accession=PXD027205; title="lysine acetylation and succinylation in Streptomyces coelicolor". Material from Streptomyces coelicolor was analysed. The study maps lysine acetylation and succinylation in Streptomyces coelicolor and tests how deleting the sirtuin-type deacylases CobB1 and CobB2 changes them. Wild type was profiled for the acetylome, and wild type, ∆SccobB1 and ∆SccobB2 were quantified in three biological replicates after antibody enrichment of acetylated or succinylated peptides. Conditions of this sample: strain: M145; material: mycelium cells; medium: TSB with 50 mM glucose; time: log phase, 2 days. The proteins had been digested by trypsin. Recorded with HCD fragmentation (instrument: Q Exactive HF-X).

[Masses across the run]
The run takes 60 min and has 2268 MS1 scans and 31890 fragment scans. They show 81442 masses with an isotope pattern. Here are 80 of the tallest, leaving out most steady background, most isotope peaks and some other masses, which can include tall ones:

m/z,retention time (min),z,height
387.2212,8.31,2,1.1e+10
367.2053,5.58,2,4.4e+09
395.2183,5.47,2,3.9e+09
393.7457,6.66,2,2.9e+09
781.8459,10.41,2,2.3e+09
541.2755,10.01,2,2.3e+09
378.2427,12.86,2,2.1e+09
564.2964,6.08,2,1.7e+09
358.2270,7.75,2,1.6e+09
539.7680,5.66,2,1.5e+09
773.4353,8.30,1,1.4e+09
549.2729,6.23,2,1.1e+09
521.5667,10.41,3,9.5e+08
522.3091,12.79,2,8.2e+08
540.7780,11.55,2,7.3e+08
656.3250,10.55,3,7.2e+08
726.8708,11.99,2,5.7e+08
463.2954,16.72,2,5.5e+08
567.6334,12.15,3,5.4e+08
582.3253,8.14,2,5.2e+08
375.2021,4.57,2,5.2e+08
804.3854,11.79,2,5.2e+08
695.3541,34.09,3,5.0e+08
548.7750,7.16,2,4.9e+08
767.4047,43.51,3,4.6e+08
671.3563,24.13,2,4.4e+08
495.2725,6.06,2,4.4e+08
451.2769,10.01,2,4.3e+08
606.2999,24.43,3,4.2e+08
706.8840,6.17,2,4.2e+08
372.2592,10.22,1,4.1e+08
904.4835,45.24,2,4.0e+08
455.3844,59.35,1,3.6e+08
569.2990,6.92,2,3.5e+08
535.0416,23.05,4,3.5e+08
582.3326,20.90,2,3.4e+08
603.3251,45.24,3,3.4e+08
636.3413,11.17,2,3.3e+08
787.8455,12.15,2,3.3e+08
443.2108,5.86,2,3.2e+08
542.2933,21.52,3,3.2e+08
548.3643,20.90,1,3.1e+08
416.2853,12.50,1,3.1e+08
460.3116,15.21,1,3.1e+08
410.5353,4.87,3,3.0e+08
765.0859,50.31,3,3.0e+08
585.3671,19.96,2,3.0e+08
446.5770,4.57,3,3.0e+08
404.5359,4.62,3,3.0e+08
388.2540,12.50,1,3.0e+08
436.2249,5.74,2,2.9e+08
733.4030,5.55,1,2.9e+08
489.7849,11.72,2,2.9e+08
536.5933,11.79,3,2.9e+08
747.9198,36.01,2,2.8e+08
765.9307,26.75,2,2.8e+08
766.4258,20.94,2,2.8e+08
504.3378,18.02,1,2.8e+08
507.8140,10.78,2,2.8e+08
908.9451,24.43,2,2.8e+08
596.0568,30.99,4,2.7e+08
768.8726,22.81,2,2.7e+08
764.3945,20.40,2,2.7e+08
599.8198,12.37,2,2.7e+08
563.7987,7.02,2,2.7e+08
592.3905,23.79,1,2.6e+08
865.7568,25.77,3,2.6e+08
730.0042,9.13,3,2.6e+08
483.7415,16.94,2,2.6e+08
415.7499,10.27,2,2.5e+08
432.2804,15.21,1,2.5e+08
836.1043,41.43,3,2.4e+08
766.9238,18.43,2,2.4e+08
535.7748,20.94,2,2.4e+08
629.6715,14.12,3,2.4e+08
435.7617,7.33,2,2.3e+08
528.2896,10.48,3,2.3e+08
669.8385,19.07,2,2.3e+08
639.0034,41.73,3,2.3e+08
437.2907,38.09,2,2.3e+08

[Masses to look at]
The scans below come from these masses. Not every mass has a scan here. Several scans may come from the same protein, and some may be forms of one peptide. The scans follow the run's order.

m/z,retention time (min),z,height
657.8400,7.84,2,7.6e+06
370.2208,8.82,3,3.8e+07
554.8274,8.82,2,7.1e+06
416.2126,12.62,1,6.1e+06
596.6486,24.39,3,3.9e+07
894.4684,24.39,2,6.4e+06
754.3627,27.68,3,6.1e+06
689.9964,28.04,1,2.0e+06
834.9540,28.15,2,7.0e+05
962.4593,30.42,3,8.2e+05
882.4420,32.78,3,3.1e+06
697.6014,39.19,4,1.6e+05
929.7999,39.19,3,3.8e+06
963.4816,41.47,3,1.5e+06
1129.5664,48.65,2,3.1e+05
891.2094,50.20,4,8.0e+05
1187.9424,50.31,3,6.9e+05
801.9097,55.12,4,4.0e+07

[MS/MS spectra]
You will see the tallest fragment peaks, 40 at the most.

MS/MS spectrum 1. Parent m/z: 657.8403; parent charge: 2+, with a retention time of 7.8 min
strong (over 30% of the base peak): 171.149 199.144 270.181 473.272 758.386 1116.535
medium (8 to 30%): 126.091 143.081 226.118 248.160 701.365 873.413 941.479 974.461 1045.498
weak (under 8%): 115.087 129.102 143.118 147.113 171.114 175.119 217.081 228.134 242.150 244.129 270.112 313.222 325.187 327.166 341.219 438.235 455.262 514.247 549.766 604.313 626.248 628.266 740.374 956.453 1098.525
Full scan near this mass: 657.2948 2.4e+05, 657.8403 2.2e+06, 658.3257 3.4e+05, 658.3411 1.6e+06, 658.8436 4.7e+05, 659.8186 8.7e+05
Fragment matches: 115.09 -> int AA-CO; 129.10 -> y1-H2O; 143.08 -> int AA; 143.12 -> int VA-CO; 147.11 -> y1; 171.11 -> int VA; 171.15 -> a2; 199.14 -> b2; 217.08 -> int TD; 226.12 -> int PQ; 242.15 -> int VAA; 244.13 -> int AAT; 248.16 -> y2; 270.18 -> b3; 313.22 -> a4; 327.17 -> int PQT; 341.22 -> b4; 455.26 -> y4-H2O; 473.27 -> y4; 514.25 -> y10-H2O 2+; 549.77 -> y11-H2O 2+; 604.31 -> y5; 701.37 -> y6; 740.37 -> y7-H2O; 758.39 -> y7; 873.41 -> y8; 956.45 -> y9-H2O; 974.46 -> y9; 1045.50 -> y10; 1098.53 -> y11-H2O; 1116.54 -> y11
Candidate sequences:
#1 VVAATDGPMPQTK	99%
From: Elongation factor Tu-1 (tuf1, P40174)

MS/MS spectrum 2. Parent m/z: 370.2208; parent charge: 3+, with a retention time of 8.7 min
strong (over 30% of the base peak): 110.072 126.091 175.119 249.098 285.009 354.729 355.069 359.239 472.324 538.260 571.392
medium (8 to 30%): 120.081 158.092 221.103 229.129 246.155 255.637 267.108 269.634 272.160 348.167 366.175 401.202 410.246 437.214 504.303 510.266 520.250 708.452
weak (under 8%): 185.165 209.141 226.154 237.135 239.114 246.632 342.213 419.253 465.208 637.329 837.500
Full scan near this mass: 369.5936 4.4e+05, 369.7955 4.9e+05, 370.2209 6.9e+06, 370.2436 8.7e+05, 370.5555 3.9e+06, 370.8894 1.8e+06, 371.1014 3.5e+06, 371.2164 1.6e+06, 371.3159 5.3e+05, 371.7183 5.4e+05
Fragment matches: 110.07 -> immonium H; 126.09 -> immonium K(ac)-NH3; 158.09 -> y1-NH3; 175.12 -> y1; 209.14 -> int HV-CO; 229.13 -> y2-NH3; 237.14 -> int HV; 239.11 -> int EH-CO; 246.16 -> y2; 249.10 -> int EH-H2O; 267.11 -> int EH; 269.63 -> b4 2+; 272.16 -> b2; 342.21 -> y3-NH3; 348.17 -> int EHV-H2O; 354.73 -> y6 2+; 359.24 -> y3; 366.18 -> int EHV; 401.20 -> b3; 410.25 -> y7-H2O 2+; 419.25 -> y7 2+; 437.21 -> int K[+42.0106]EH; 472.32 -> y4; 504.30 -> y8 2+; 510.27 -> a4; 520.25 -> b4-H2O; 538.26 -> b4; 571.39 -> y5; 637.33 -> b5; 708.45 -> y6; 837.50 -> y7
Candidate sequences:
#1 TK[+42.0106]EHVLLAR	99%
From: Elongation factor Tu-1 (tuf1, P40174)

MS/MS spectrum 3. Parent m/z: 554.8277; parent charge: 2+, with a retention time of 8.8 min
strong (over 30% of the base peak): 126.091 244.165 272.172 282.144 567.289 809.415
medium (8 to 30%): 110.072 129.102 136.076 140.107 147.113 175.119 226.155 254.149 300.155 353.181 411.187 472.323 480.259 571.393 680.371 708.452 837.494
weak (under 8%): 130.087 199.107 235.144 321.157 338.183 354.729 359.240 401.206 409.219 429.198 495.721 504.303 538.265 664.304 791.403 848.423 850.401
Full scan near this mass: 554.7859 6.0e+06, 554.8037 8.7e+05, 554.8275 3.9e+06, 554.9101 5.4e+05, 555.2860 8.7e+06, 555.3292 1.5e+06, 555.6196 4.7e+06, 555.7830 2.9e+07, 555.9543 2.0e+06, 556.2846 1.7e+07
Same neutral mass as scan 2, in a different charge state and at about the same time. Recurring here: scan 2's y1, y3, y4, y5, y6, y6 2+, y7 and y8 2+.
Fragment matches: 110.07 -> immonium H; 126.09 -> immonium K(ac)-NH3; 175.12 -> y1; 244.17 -> a2; 254.15 -> b2-H2O; 354.73 -> y6 2+; 359.24 -> y3; 401.21 -> b3; 472.32 -> y4; 504.30 -> y8 2+; 538.27 -> b4; 571.39 -> y5; 708.45 -> y6; 837.49 -> y7
Candidate sequences:
#1 TK[+42.0106]EHVLLAR	99%
From: Elongation factor Tu-1 (tuf1, P40174)

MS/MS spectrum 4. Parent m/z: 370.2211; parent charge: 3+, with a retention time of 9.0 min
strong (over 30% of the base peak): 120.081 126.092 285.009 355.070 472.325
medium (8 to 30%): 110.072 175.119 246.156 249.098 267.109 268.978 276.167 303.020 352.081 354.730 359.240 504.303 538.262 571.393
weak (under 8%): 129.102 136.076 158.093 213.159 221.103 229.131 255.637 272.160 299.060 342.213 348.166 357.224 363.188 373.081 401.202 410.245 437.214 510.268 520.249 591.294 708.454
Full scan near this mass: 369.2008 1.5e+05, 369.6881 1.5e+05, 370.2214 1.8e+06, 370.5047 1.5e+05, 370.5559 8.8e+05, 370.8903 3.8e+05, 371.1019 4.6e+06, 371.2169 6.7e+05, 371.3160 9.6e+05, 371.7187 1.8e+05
Same neutral mass as scan 3, in a different charge state and at about the same time. Shared peaks include that scan's b4, y1, y3, y4, y5, y6, y6 2+ and y8 2+.
Fragment matches: 110.07 -> immonium H; 126.09 -> immonium K(ac)-NH3; 158.09 -> y1-NH3; 175.12 -> y1; 229.13 -> y2-NH3; 246.16 -> y2; 272.16 -> b2; 342.21 -> y3-NH3; 354.73 -> y6 2+; 359.24 -> y3; 401.20 -> b3; 410.25 -> y7-H2O 2+; 437.21 -> int K[+42.0106]EH; 472.33 -> y4; 504.30 -> y8 2+; 510.27 -> a4; 520.25 -> b4-H2O; 538.26 -> b4; 571.39 -> y5; 708.45 -> y6
Candidate sequences:
#1 TK[+42.0106]EHVLLAR	99%
From: Elongation factor Tu-1 (tuf1, P40174)

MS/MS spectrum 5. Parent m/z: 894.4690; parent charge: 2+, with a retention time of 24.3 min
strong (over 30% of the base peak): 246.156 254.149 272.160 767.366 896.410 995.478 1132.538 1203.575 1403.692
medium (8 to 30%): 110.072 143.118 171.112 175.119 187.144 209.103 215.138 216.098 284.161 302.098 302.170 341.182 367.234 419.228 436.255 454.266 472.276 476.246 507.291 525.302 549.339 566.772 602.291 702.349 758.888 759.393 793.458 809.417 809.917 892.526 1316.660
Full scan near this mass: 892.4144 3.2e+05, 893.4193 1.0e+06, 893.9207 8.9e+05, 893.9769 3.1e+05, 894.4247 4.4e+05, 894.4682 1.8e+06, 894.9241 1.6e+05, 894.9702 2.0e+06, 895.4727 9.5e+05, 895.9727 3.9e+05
Fragment matches: 110.07 -> immonium H; 143.12 -> a2; 171.11 -> b2; 175.12 -> y1; 187.14 -> int IT-CO; 209.10 -> int AH; 215.14 -> int IT; 246.16 -> y2; 254.15 -> b3-H2O; 272.16 -> b3; 284.16 -> int TIS-H2O; 302.17 -> int TIS; 367.23 -> b4-H2O; 454.27 -> b5-H2O; 472.28 -> b5; 476.25 -> y4; 566.77 -> y9 2+; 602.29 -> y10 2+; 702.35 -> y12 2+; 758.89 -> y13 2+; 759.39 -> y13 2+ M+1; 767.37 -> y6; 793.46 -> b8; 809.42 -> y14 2+; 809.92 -> y14 2+ M+1; 892.53 -> b9; 896.41 -> y7; 995.48 -> y8; 1132.54 -> y9; 1203.58 -> y10; 1316.66 -> y11; 1403.69 -> y12
Candidate sequences:
#1 GITISIAHVEYQTEAR	99%
From: Elongation factor Tu-1 (tuf1, P40174)

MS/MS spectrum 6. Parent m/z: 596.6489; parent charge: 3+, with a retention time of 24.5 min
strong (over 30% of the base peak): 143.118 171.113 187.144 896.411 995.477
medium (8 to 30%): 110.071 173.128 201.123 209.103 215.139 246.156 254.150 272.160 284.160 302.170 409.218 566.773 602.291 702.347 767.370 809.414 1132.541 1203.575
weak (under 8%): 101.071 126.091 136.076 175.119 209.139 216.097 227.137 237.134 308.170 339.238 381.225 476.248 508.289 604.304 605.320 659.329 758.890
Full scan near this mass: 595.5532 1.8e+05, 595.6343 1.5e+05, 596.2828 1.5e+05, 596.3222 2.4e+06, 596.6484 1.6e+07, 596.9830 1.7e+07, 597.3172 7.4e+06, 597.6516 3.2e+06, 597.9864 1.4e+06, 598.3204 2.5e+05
Same neutral mass as scan 5, at another charge and at about the same time. The peaks in common include scan 5's y8, y9, y9 2+, y10, y10 2+, y12 2+, y13 2+ and y14 2+.
Fragment matches: 101.07 -> immonium Q; 110.07 -> immonium H; 136.08 -> immonium Y; 143.12 -> a2; 171.11 -> b2; 173.13 -> int IS-CO; 175.12 -> y1; 187.14 -> int IT-CO; 201.12 -> int IS; 209.10 -> int AH; 209.14 -> int HV-CO; 215.14 -> int IT; 237.13 -> int HV; 246.16 -> y2; 254.15 -> b3-H2O; 272.16 -> b3; 284.16 -> int TIS-H2O; 302.17 -> int TIS; 308.17 -> int AHV; 409.22 -> int SIAH; 476.25 -> y4; 566.77 -> y9 2+; 602.29 -> y10 2+; 604.30 -> y5; 702.35 -> y12 2+; 758.89 -> y13 2+; 767.37 -> y6; 809.41 -> y14 2+; 896.41 -> y7; 995.48 -> y8; 1132.54 -> y9; 1203.58 -> y10
Candidate sequences:
#1 GITISIAHVEYQTEAR	99%
From: Elongation factor Tu-1 (tuf1, P40174)

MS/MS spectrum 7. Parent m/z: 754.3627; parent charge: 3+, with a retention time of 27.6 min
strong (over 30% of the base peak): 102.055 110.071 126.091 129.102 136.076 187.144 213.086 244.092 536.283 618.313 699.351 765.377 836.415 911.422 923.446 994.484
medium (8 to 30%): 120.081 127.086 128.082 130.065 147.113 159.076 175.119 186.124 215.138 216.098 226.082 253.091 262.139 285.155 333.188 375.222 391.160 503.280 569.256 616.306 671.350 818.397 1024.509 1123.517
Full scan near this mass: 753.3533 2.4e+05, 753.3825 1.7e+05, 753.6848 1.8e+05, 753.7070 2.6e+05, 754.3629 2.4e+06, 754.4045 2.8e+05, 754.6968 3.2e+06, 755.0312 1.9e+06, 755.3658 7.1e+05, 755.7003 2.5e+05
Fragment matches: 102.06 -> immonium E; 110.07 -> immonium H; 120.08 -> immonium F; 129.10 -> y1-H2O; 136.08 -> immonium Y; 147.11 -> y1; 159.08 -> int AS; 213.09 -> int PD; 216.10 -> int NE-CO; 226.08 -> int NE-H2O; 244.09 -> int NE; 253.09 -> int HD; 262.14 -> y2; 375.22 -> y3; 391.16 -> int FDQ; 503.28 -> y4; 536.28 -> b5; 569.26 -> int PDINE; 618.31 -> y5; 671.35 -> a6; 699.35 -> b6; 765.38 -> y6; 818.40 -> y7-H2O; 836.42 -> y7; 911.42 -> b8; 923.45 -> y8; 994.48 -> y9; 1024.51 -> b9; 1123.52 -> y10
Candidate sequences:
#1 VLHDAYPDINEASAFDQIDK	99%
From: Elongation factor Tu-1 (tuf1, P40174)

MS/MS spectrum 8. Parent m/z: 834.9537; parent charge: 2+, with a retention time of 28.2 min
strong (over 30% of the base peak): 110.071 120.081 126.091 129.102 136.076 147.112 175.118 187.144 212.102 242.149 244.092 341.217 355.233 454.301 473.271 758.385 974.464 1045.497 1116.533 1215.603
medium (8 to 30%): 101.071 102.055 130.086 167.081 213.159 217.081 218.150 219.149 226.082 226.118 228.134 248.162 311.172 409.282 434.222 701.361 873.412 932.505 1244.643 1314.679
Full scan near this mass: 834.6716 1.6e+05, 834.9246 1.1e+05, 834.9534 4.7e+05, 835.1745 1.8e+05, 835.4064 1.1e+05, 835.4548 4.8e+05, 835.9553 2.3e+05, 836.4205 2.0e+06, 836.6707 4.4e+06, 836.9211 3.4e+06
Against scan 1, the neutral mass is about 354.23 Da heavier. Recurring here: that scan's y2, y4, y6, y7, y8, y9, y10 and y11.
Fragment matches: 101.07 -> a2; 129.10 -> y1-H2O; 130.09 -> y1-NH3; 147.11 -> y1; 213.16 -> int LV; 217.08 -> int TD; 226.12 -> int PQ; 242.15 -> b3; 248.16 -> y2; 341.22 -> int VVAA; 355.23 -> b4; 454.30 -> b5; 473.27 -> y4; 701.36 -> y6; 758.39 -> y7; 873.41 -> y8; 974.46 -> y9; 1045.50 -> y10; 1116.53 -> y11; 1215.60 -> y12; 1314.68 -> y13
Candidate sequences:
#1 GAILVVAATDGPMPQTK	99%
From: Elongation factor Tu-1 (tuf1, P40174)

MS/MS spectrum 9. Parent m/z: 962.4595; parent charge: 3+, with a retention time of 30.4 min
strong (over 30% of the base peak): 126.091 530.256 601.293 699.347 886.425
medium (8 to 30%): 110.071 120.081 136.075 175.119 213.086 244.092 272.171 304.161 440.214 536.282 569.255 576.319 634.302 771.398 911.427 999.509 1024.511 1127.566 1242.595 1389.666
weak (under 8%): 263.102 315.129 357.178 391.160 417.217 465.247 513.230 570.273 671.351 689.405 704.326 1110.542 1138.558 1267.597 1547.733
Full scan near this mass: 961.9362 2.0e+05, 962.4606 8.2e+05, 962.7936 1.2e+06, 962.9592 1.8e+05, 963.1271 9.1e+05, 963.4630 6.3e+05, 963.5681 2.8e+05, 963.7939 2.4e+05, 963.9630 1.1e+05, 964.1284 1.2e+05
Against scan 7, the neutral mass is about 624.29 Da heavier. Shared peaks include scan 7's b5, b6, b8 and b9. Moved by the same mass: that scan's y1 to 771.40 (y6 here), y2 to 886.43 (y7 here), y3 to 999.51 (y8 here), y4 to 1127.57 (y9 here), y5 to 1242.60 (y10 here).
Fragment matches: 110.07 -> immonium H; 120.08 -> immonium F; 126.09 -> immonium K(ac)-NH3; 136.08 -> immonium Y; 175.12 -> y1; 213.09 -> int PD; 244.09 -> int NE; 263.10 -> int FD; 304.16 -> y2; 315.13 -> int NEA; 357.18 -> int INE; 391.16 -> int FDQ; 440.21 -> int PDIN; 465.25 -> b4; 513.23 -> y4-NH3; 530.26 -> y4; 536.28 -> b5; 569.26 -> int PDINE; 601.29 -> y5; 634.30 -> b11 2+; 671.35 -> a6; 699.35 -> b6; 704.33 -> b13-H2O 2+; 771.40 -> y6; 886.43 -> y7; 911.43 -> b8; 999.51 -> y8; 1024.51 -> b9; 1110.54 -> y9-NH3; 1127.57 -> y9; 1138.56 -> b10; 1242.60 -> y10; 1267.60 -> b11; 1389.67 -> y11; 1547.73 -> y13
Candidate sequences:
#1 VLHDAYPDINEASAFDQIDK[+42.0106]APEER	99%
From: Elongation factor Tu-1 (tuf1, P40174)

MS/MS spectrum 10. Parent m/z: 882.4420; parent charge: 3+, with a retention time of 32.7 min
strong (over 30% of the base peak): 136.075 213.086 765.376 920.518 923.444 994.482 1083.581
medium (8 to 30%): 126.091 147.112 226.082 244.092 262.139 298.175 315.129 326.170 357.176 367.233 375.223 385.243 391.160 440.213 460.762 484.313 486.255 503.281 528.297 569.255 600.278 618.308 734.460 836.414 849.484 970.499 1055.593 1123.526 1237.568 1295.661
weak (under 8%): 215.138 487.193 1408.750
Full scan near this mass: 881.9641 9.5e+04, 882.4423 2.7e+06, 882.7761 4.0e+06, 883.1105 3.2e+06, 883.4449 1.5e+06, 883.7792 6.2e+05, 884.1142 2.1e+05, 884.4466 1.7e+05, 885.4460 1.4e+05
Relative to scan 7, the neutral mass is about 384.24 Da heavier. Recurring here: that scan's y3, y4, y5, y6, y7, y8, y9 and y10. Shifted by that mass: scan 7's b5 to 920.52 (b8 here), b6 to 1083.58 (b9 here), b8 to 1295.66 (b11 here), b9 to 1408.75 (b12 here).
Fragment matches: 126.09 -> immonium K(ac)-NH3; 136.08 -> immonium Y; 147.11 -> y1; 213.09 -> int PD; 215.14 -> b2; 226.08 -> int NE-H2O; 244.09 -> int NE; 262.14 -> y2; 315.13 -> int NEA; 326.17 -> int PDI; 357.18 -> int INE; 367.23 -> b3-H2O; 375.22 -> y3; 385.24 -> b3; 391.16 -> int FDQ; 440.21 -> int PDIN; 460.76 -> b8 2+; 484.31 -> b4; 486.26 -> y4-NH3; 487.19 -> int HDAY; 503.28 -> y4; 569.26 -> int PDINE; 618.31 -> y5; 734.46 -> b6; 765.38 -> y6; 836.41 -> y7; 849.48 -> b7; 920.52 -> b8; 923.44 -> y8; 994.48 -> y9; 1055.59 -> a9; 1083.58 -> b9; 1123.53 -> y10; 1237.57 -> y11; 1295.66 -> b11; 1408.75 -> b12
Candidate sequences:
#1 ITK[+42.0106]VLHDAYPDINEASAFDQIDK	99%
From: Elongation factor Tu-1 (tuf1, P40174)

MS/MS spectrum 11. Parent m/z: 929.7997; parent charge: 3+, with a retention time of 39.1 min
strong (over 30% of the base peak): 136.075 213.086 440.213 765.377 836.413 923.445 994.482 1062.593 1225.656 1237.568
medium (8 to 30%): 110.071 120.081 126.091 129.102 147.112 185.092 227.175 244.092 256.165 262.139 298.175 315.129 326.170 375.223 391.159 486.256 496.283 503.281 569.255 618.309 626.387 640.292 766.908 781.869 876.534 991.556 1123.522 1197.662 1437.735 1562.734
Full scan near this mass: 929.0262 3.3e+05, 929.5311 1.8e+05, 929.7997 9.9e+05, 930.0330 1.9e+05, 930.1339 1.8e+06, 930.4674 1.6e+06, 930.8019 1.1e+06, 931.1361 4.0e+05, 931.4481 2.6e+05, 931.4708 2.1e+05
Relative to scan 10, the neutral mass is about 142.07 Da heavier. The peaks in common include that scan's y4, y5, y6, y7, y8, y9, y10 and y11. Shifted by that mass: scan 10's b4 to 626.39 (b6 here), b6 to 876.53 (b8 here), b7 to 991.56 (b9 here), b8 to 1062.59 (b10 here), b9 to 1225.66 (b11 here).
Fragment matches: 110.07 -> immonium H; 120.08 -> immonium F; 126.09 -> immonium K(ac)-NH3; 129.10 -> y1-H2O; 136.08 -> immonium Y; 147.11 -> y1; 185.09 -> int PD-CO; 213.09 -> int PD; 244.09 -> int NE; 256.17 -> b3; 262.14 -> y2; 315.13 -> int NEA; 326.17 -> int PDI; 375.22 -> y3; 391.16 -> int FDQ; 440.21 -> int PDIN; 486.26 -> y4-NH3; 496.28 -> b9 2+; 503.28 -> y4; 569.26 -> int PDINE; 618.31 -> y5; 626.39 -> b6; 640.29 -> int PDINEA; 765.38 -> y6; 766.91 -> b14-H2O 2+; 781.87 -> y14 2+; 836.41 -> y7; 876.53 -> b8; 923.45 -> y8; 991.56 -> b9; 994.48 -> y9; 1062.59 -> b10; 1123.52 -> y10; 1197.66 -> a11; 1225.66 -> b11; 1237.57 -> y11; 1437.74 -> b13; 1562.73 -> y14
Candidate sequences:
#1 AAITK[+42.0106]VLHDAYPDINEASAFDQIDK	99%
From: Elongation factor Tu-1 (tuf1, P40174)

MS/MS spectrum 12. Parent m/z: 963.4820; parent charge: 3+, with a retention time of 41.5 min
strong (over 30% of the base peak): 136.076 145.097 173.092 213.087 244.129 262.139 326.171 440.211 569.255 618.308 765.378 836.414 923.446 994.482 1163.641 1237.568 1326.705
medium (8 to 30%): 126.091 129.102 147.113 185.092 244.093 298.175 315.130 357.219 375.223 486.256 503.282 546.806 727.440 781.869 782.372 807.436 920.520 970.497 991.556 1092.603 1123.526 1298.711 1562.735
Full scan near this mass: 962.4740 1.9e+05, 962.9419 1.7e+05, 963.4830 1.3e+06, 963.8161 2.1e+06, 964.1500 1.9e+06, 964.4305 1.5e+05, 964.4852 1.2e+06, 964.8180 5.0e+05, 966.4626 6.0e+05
Compared with scan 11, this peptide measures about 101.05 Da heavier. The peaks in common include that scan's y6, y7, y8, y9, y10, y11, y14 and y14 2+. Shifted by that mass, divided by the ion's charge: that scan's b6 to 727.44 (b7 here), b9 to 1092.60 (b10 here), b9 2+ to 546.81 (b10 2+ here), b10 to 1163.64 (b11 here), b11 to 1326.71 (b12 here).
Fragment matches: 126.09 -> immonium K(ac)-NH3; 129.10 -> y1-H2O; 136.08 -> immonium Y; 145.10 -> a2; 147.11 -> y1; 173.09 -> b2; 185.09 -> int PD-CO; 213.09 -> int PD; 244.09 -> int NE; 244.13 -> b3; 262.14 -> y2; 315.13 -> int NEA; 326.17 -> int PDI; 375.22 -> y3; 440.21 -> int PDIN; 486.26 -> y4-NH3; 503.28 -> y4; 546.81 -> b10 2+; 569.26 -> int PDINE; 618.31 -> y5; 727.44 -> b7; 765.38 -> y6; 781.87 -> y14 2+; 782.37 -> y14 2+ M+1; 836.41 -> y7; 923.45 -> y8; 994.48 -> y9; 1092.60 -> b10; 1123.53 -> y10; 1163.64 -> b11; 1237.57 -> y11; 1298.71 -> a12; 1326.71 -> b12; 1562.74 -> y14
Candidate sequences:
#1 TAAITK[+42.0106]VLHDAYPDINEASAFDQIDK	99%
From: Elongation factor Tu-1 (tuf1, P40174)

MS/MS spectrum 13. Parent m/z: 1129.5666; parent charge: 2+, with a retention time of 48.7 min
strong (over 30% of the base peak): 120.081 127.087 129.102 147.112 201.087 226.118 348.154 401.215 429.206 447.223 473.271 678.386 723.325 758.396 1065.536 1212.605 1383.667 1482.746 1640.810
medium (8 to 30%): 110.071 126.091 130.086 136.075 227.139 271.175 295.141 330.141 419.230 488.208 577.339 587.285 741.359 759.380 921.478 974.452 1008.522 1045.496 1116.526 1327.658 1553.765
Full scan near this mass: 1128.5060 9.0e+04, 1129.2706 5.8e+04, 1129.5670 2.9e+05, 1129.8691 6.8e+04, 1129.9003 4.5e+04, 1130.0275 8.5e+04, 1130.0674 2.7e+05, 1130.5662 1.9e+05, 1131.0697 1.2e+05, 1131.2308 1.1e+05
Relative to scan 8, the neutral mass is about 589.23 Da heavier. Recurring here: scan 8's y1, y4, y7, y9, y10 and y11.
Fragment matches: 129.10 -> y1-H2O; 130.09 -> y1-NH3; 147.11 -> y1; 473.27 -> y4; 587.29 -> y5-NH3; 741.36 -> y7-NH3; 758.40 -> y7; 974.45 -> y9; 1045.50 -> y10; 1065.54 -> y21 2+; 1116.53 -> y11; 1482.75 -> b16-H2O
Candidate sequences:
#1 GAAQM[+15.9949]DGAILVVAATDGPMPQTK	70%
#2 something unlisted	30%
From: Elongation factor Tu-1 (tuf1, P40174), if the peptide is right

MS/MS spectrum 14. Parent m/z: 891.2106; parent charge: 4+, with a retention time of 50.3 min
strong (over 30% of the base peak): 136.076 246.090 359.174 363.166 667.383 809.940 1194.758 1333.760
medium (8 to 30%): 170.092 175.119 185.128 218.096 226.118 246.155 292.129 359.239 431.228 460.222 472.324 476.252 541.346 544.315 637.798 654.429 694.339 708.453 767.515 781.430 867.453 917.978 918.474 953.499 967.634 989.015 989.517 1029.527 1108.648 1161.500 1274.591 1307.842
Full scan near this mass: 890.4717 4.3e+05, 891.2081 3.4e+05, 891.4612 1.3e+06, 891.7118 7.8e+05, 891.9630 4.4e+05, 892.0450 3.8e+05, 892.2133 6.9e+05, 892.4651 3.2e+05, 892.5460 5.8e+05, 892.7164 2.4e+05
Against scan 4, this peptide measures about 2453.17 Da heavier. Recurring here: that scan's y1, y2, y3, y4 and y6.
Fragment matches: 175.12 -> y1; 185.13 -> int AI; 218.10 -> a2; 226.12 -> int PQ; 246.09 -> b2; 246.16 -> y2; 359.17 -> b3; 359.24 -> y3; 460.22 -> b4; 472.32 -> y4; 667.38 -> y11 2+; 708.45 -> y6; 781.43 -> y13 2+; 809.94 -> y14 2+; 867.45 -> y15 2+; 917.98 -> y16 2+; 918.47 -> y16 2+ M+1; 953.50 -> y17 2+; 989.02 -> y18 2+; 989.52 -> y18 2+ M+1; 1108.65 -> y9; 1161.50 -> b12; 1274.59 -> b13; 1333.76 -> y11
Candidate sequences:
#1 NMITGAAQMDGAILVVAATDGPMPQTK[+42.0106]EHVLLAR	99%
From: Elongation factor Tu-1 (tuf1, P40174)

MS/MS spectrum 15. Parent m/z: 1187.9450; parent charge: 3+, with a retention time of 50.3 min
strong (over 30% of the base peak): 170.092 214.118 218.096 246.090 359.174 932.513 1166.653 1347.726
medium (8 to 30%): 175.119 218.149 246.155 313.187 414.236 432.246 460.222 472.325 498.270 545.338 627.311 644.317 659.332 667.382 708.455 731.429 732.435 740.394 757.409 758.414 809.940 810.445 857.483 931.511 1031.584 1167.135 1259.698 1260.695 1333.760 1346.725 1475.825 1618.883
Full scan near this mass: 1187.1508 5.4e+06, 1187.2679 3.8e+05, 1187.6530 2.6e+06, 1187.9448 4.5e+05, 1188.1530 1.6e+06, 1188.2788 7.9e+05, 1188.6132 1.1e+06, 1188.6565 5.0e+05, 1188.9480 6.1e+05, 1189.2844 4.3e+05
Same neutral mass as scan 14, at another charge and at about the same time. Shared peaks include that scan's b4, y1, y2, y4, y6, y11, y11 2+ and y14 2+.
Fragment matches: 175.12 -> y1; 218.10 -> a2; 246.09 -> b2; 246.16 -> y2; 359.17 -> b3; 460.22 -> b4; 472.33 -> y4; 667.38 -> y11 2+; 708.46 -> y6; 809.94 -> y14 2+; 810.45 -> y14 2+ M+1; 1333.76 -> y11; 1618.88 -> y14
Candidate sequences:
#1 NMITGAAQMDGAILVVAATDGPMPQTK[+42.0106]EHVLLAR	90%
From: Elongation factor Tu-1 (tuf1, P40174)

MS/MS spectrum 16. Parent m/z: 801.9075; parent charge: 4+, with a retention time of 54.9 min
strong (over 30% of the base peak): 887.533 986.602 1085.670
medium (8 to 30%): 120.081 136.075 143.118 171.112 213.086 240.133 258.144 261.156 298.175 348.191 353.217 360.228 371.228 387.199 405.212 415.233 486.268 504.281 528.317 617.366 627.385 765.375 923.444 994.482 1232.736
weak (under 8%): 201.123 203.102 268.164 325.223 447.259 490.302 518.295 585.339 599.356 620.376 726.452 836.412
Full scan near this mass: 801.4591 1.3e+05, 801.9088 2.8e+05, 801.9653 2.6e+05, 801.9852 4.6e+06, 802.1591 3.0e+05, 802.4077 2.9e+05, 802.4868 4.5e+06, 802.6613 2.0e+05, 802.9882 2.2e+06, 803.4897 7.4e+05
Fragment matches: 120.08 -> immonium F; 136.08 -> immonium Y; 203.10 -> b2; 298.18 -> b3-H2O; 765.38 -> y6; 836.41 -> y7; 923.44 -> y8; 994.48 -> y9
Candidate sequences:
#1 TTLTAAITK[+43.0058]VLHDAYPDINEASAFDQIDK	35%
#2 something unlisted	65%
From: Elongation factor Tu-1 (tuf1, P40174), if the peptide is right

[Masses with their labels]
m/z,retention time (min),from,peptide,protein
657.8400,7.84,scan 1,VVAATDGPMPQTK,tuf1
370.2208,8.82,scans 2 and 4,TK[+42.0106]EHVLLAR,tuf1
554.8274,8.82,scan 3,TK[+42.0106]EHVLLAR,tuf1
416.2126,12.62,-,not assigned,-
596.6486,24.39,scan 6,GITISIAHVEYQTEAR,tuf1
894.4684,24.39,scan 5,GITISIAHVEYQTEAR,tuf1
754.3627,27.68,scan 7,VLHDAYPDINEASAFDQIDK,tuf1
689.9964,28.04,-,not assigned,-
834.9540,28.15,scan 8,GAILVVAATDGPMPQTK,tuf1
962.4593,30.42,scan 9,VLHDAYPDINEASAFDQIDK[+42.0106]APEER,tuf1
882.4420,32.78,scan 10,ITK[+42.0106]VLHDAYPDINEASAFDQIDK,tuf1
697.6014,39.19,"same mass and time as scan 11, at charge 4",AAITK[+42.0106]VLHDAYPDINEASAFDQIDK,tuf1
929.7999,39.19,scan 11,AAITK[+42.0106]VLHDAYPDINEASAFDQIDK,tuf1
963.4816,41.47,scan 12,TAAITK[+42.0106]VLHDAYPDINEASAFDQIDK,tuf1
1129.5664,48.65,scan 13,GAAQM[+15.9949]DGAILVVAATDGPMPQTK (uncertain),"tuf1, if the peptide is right"
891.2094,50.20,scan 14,NMITGAAQMDGAILVVAATDGPMPQTK[+42.0106]EHVLLAR,tuf1
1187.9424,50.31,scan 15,NMITGAAQMDGAILVVAATDGPMPQTK[+42.0106]EHVLLAR,tuf1
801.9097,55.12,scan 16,TTLTAAITK[+43.0058]VLHDAYPDINEASAFDQIDK (only a guess),"tuf1, if the peptide is right"

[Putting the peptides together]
- Scans 1, 2, 3, 4, 5, 6, 7, 8, 9, 10, 11, 12, 14 and 15: 10 peptides of Elongation factor Tu-1 (tuf1, P40174). These scans cover residues 29-59, 62-77 and 93-126 of its 397 residues. Scans 13 and 16 may belong here too.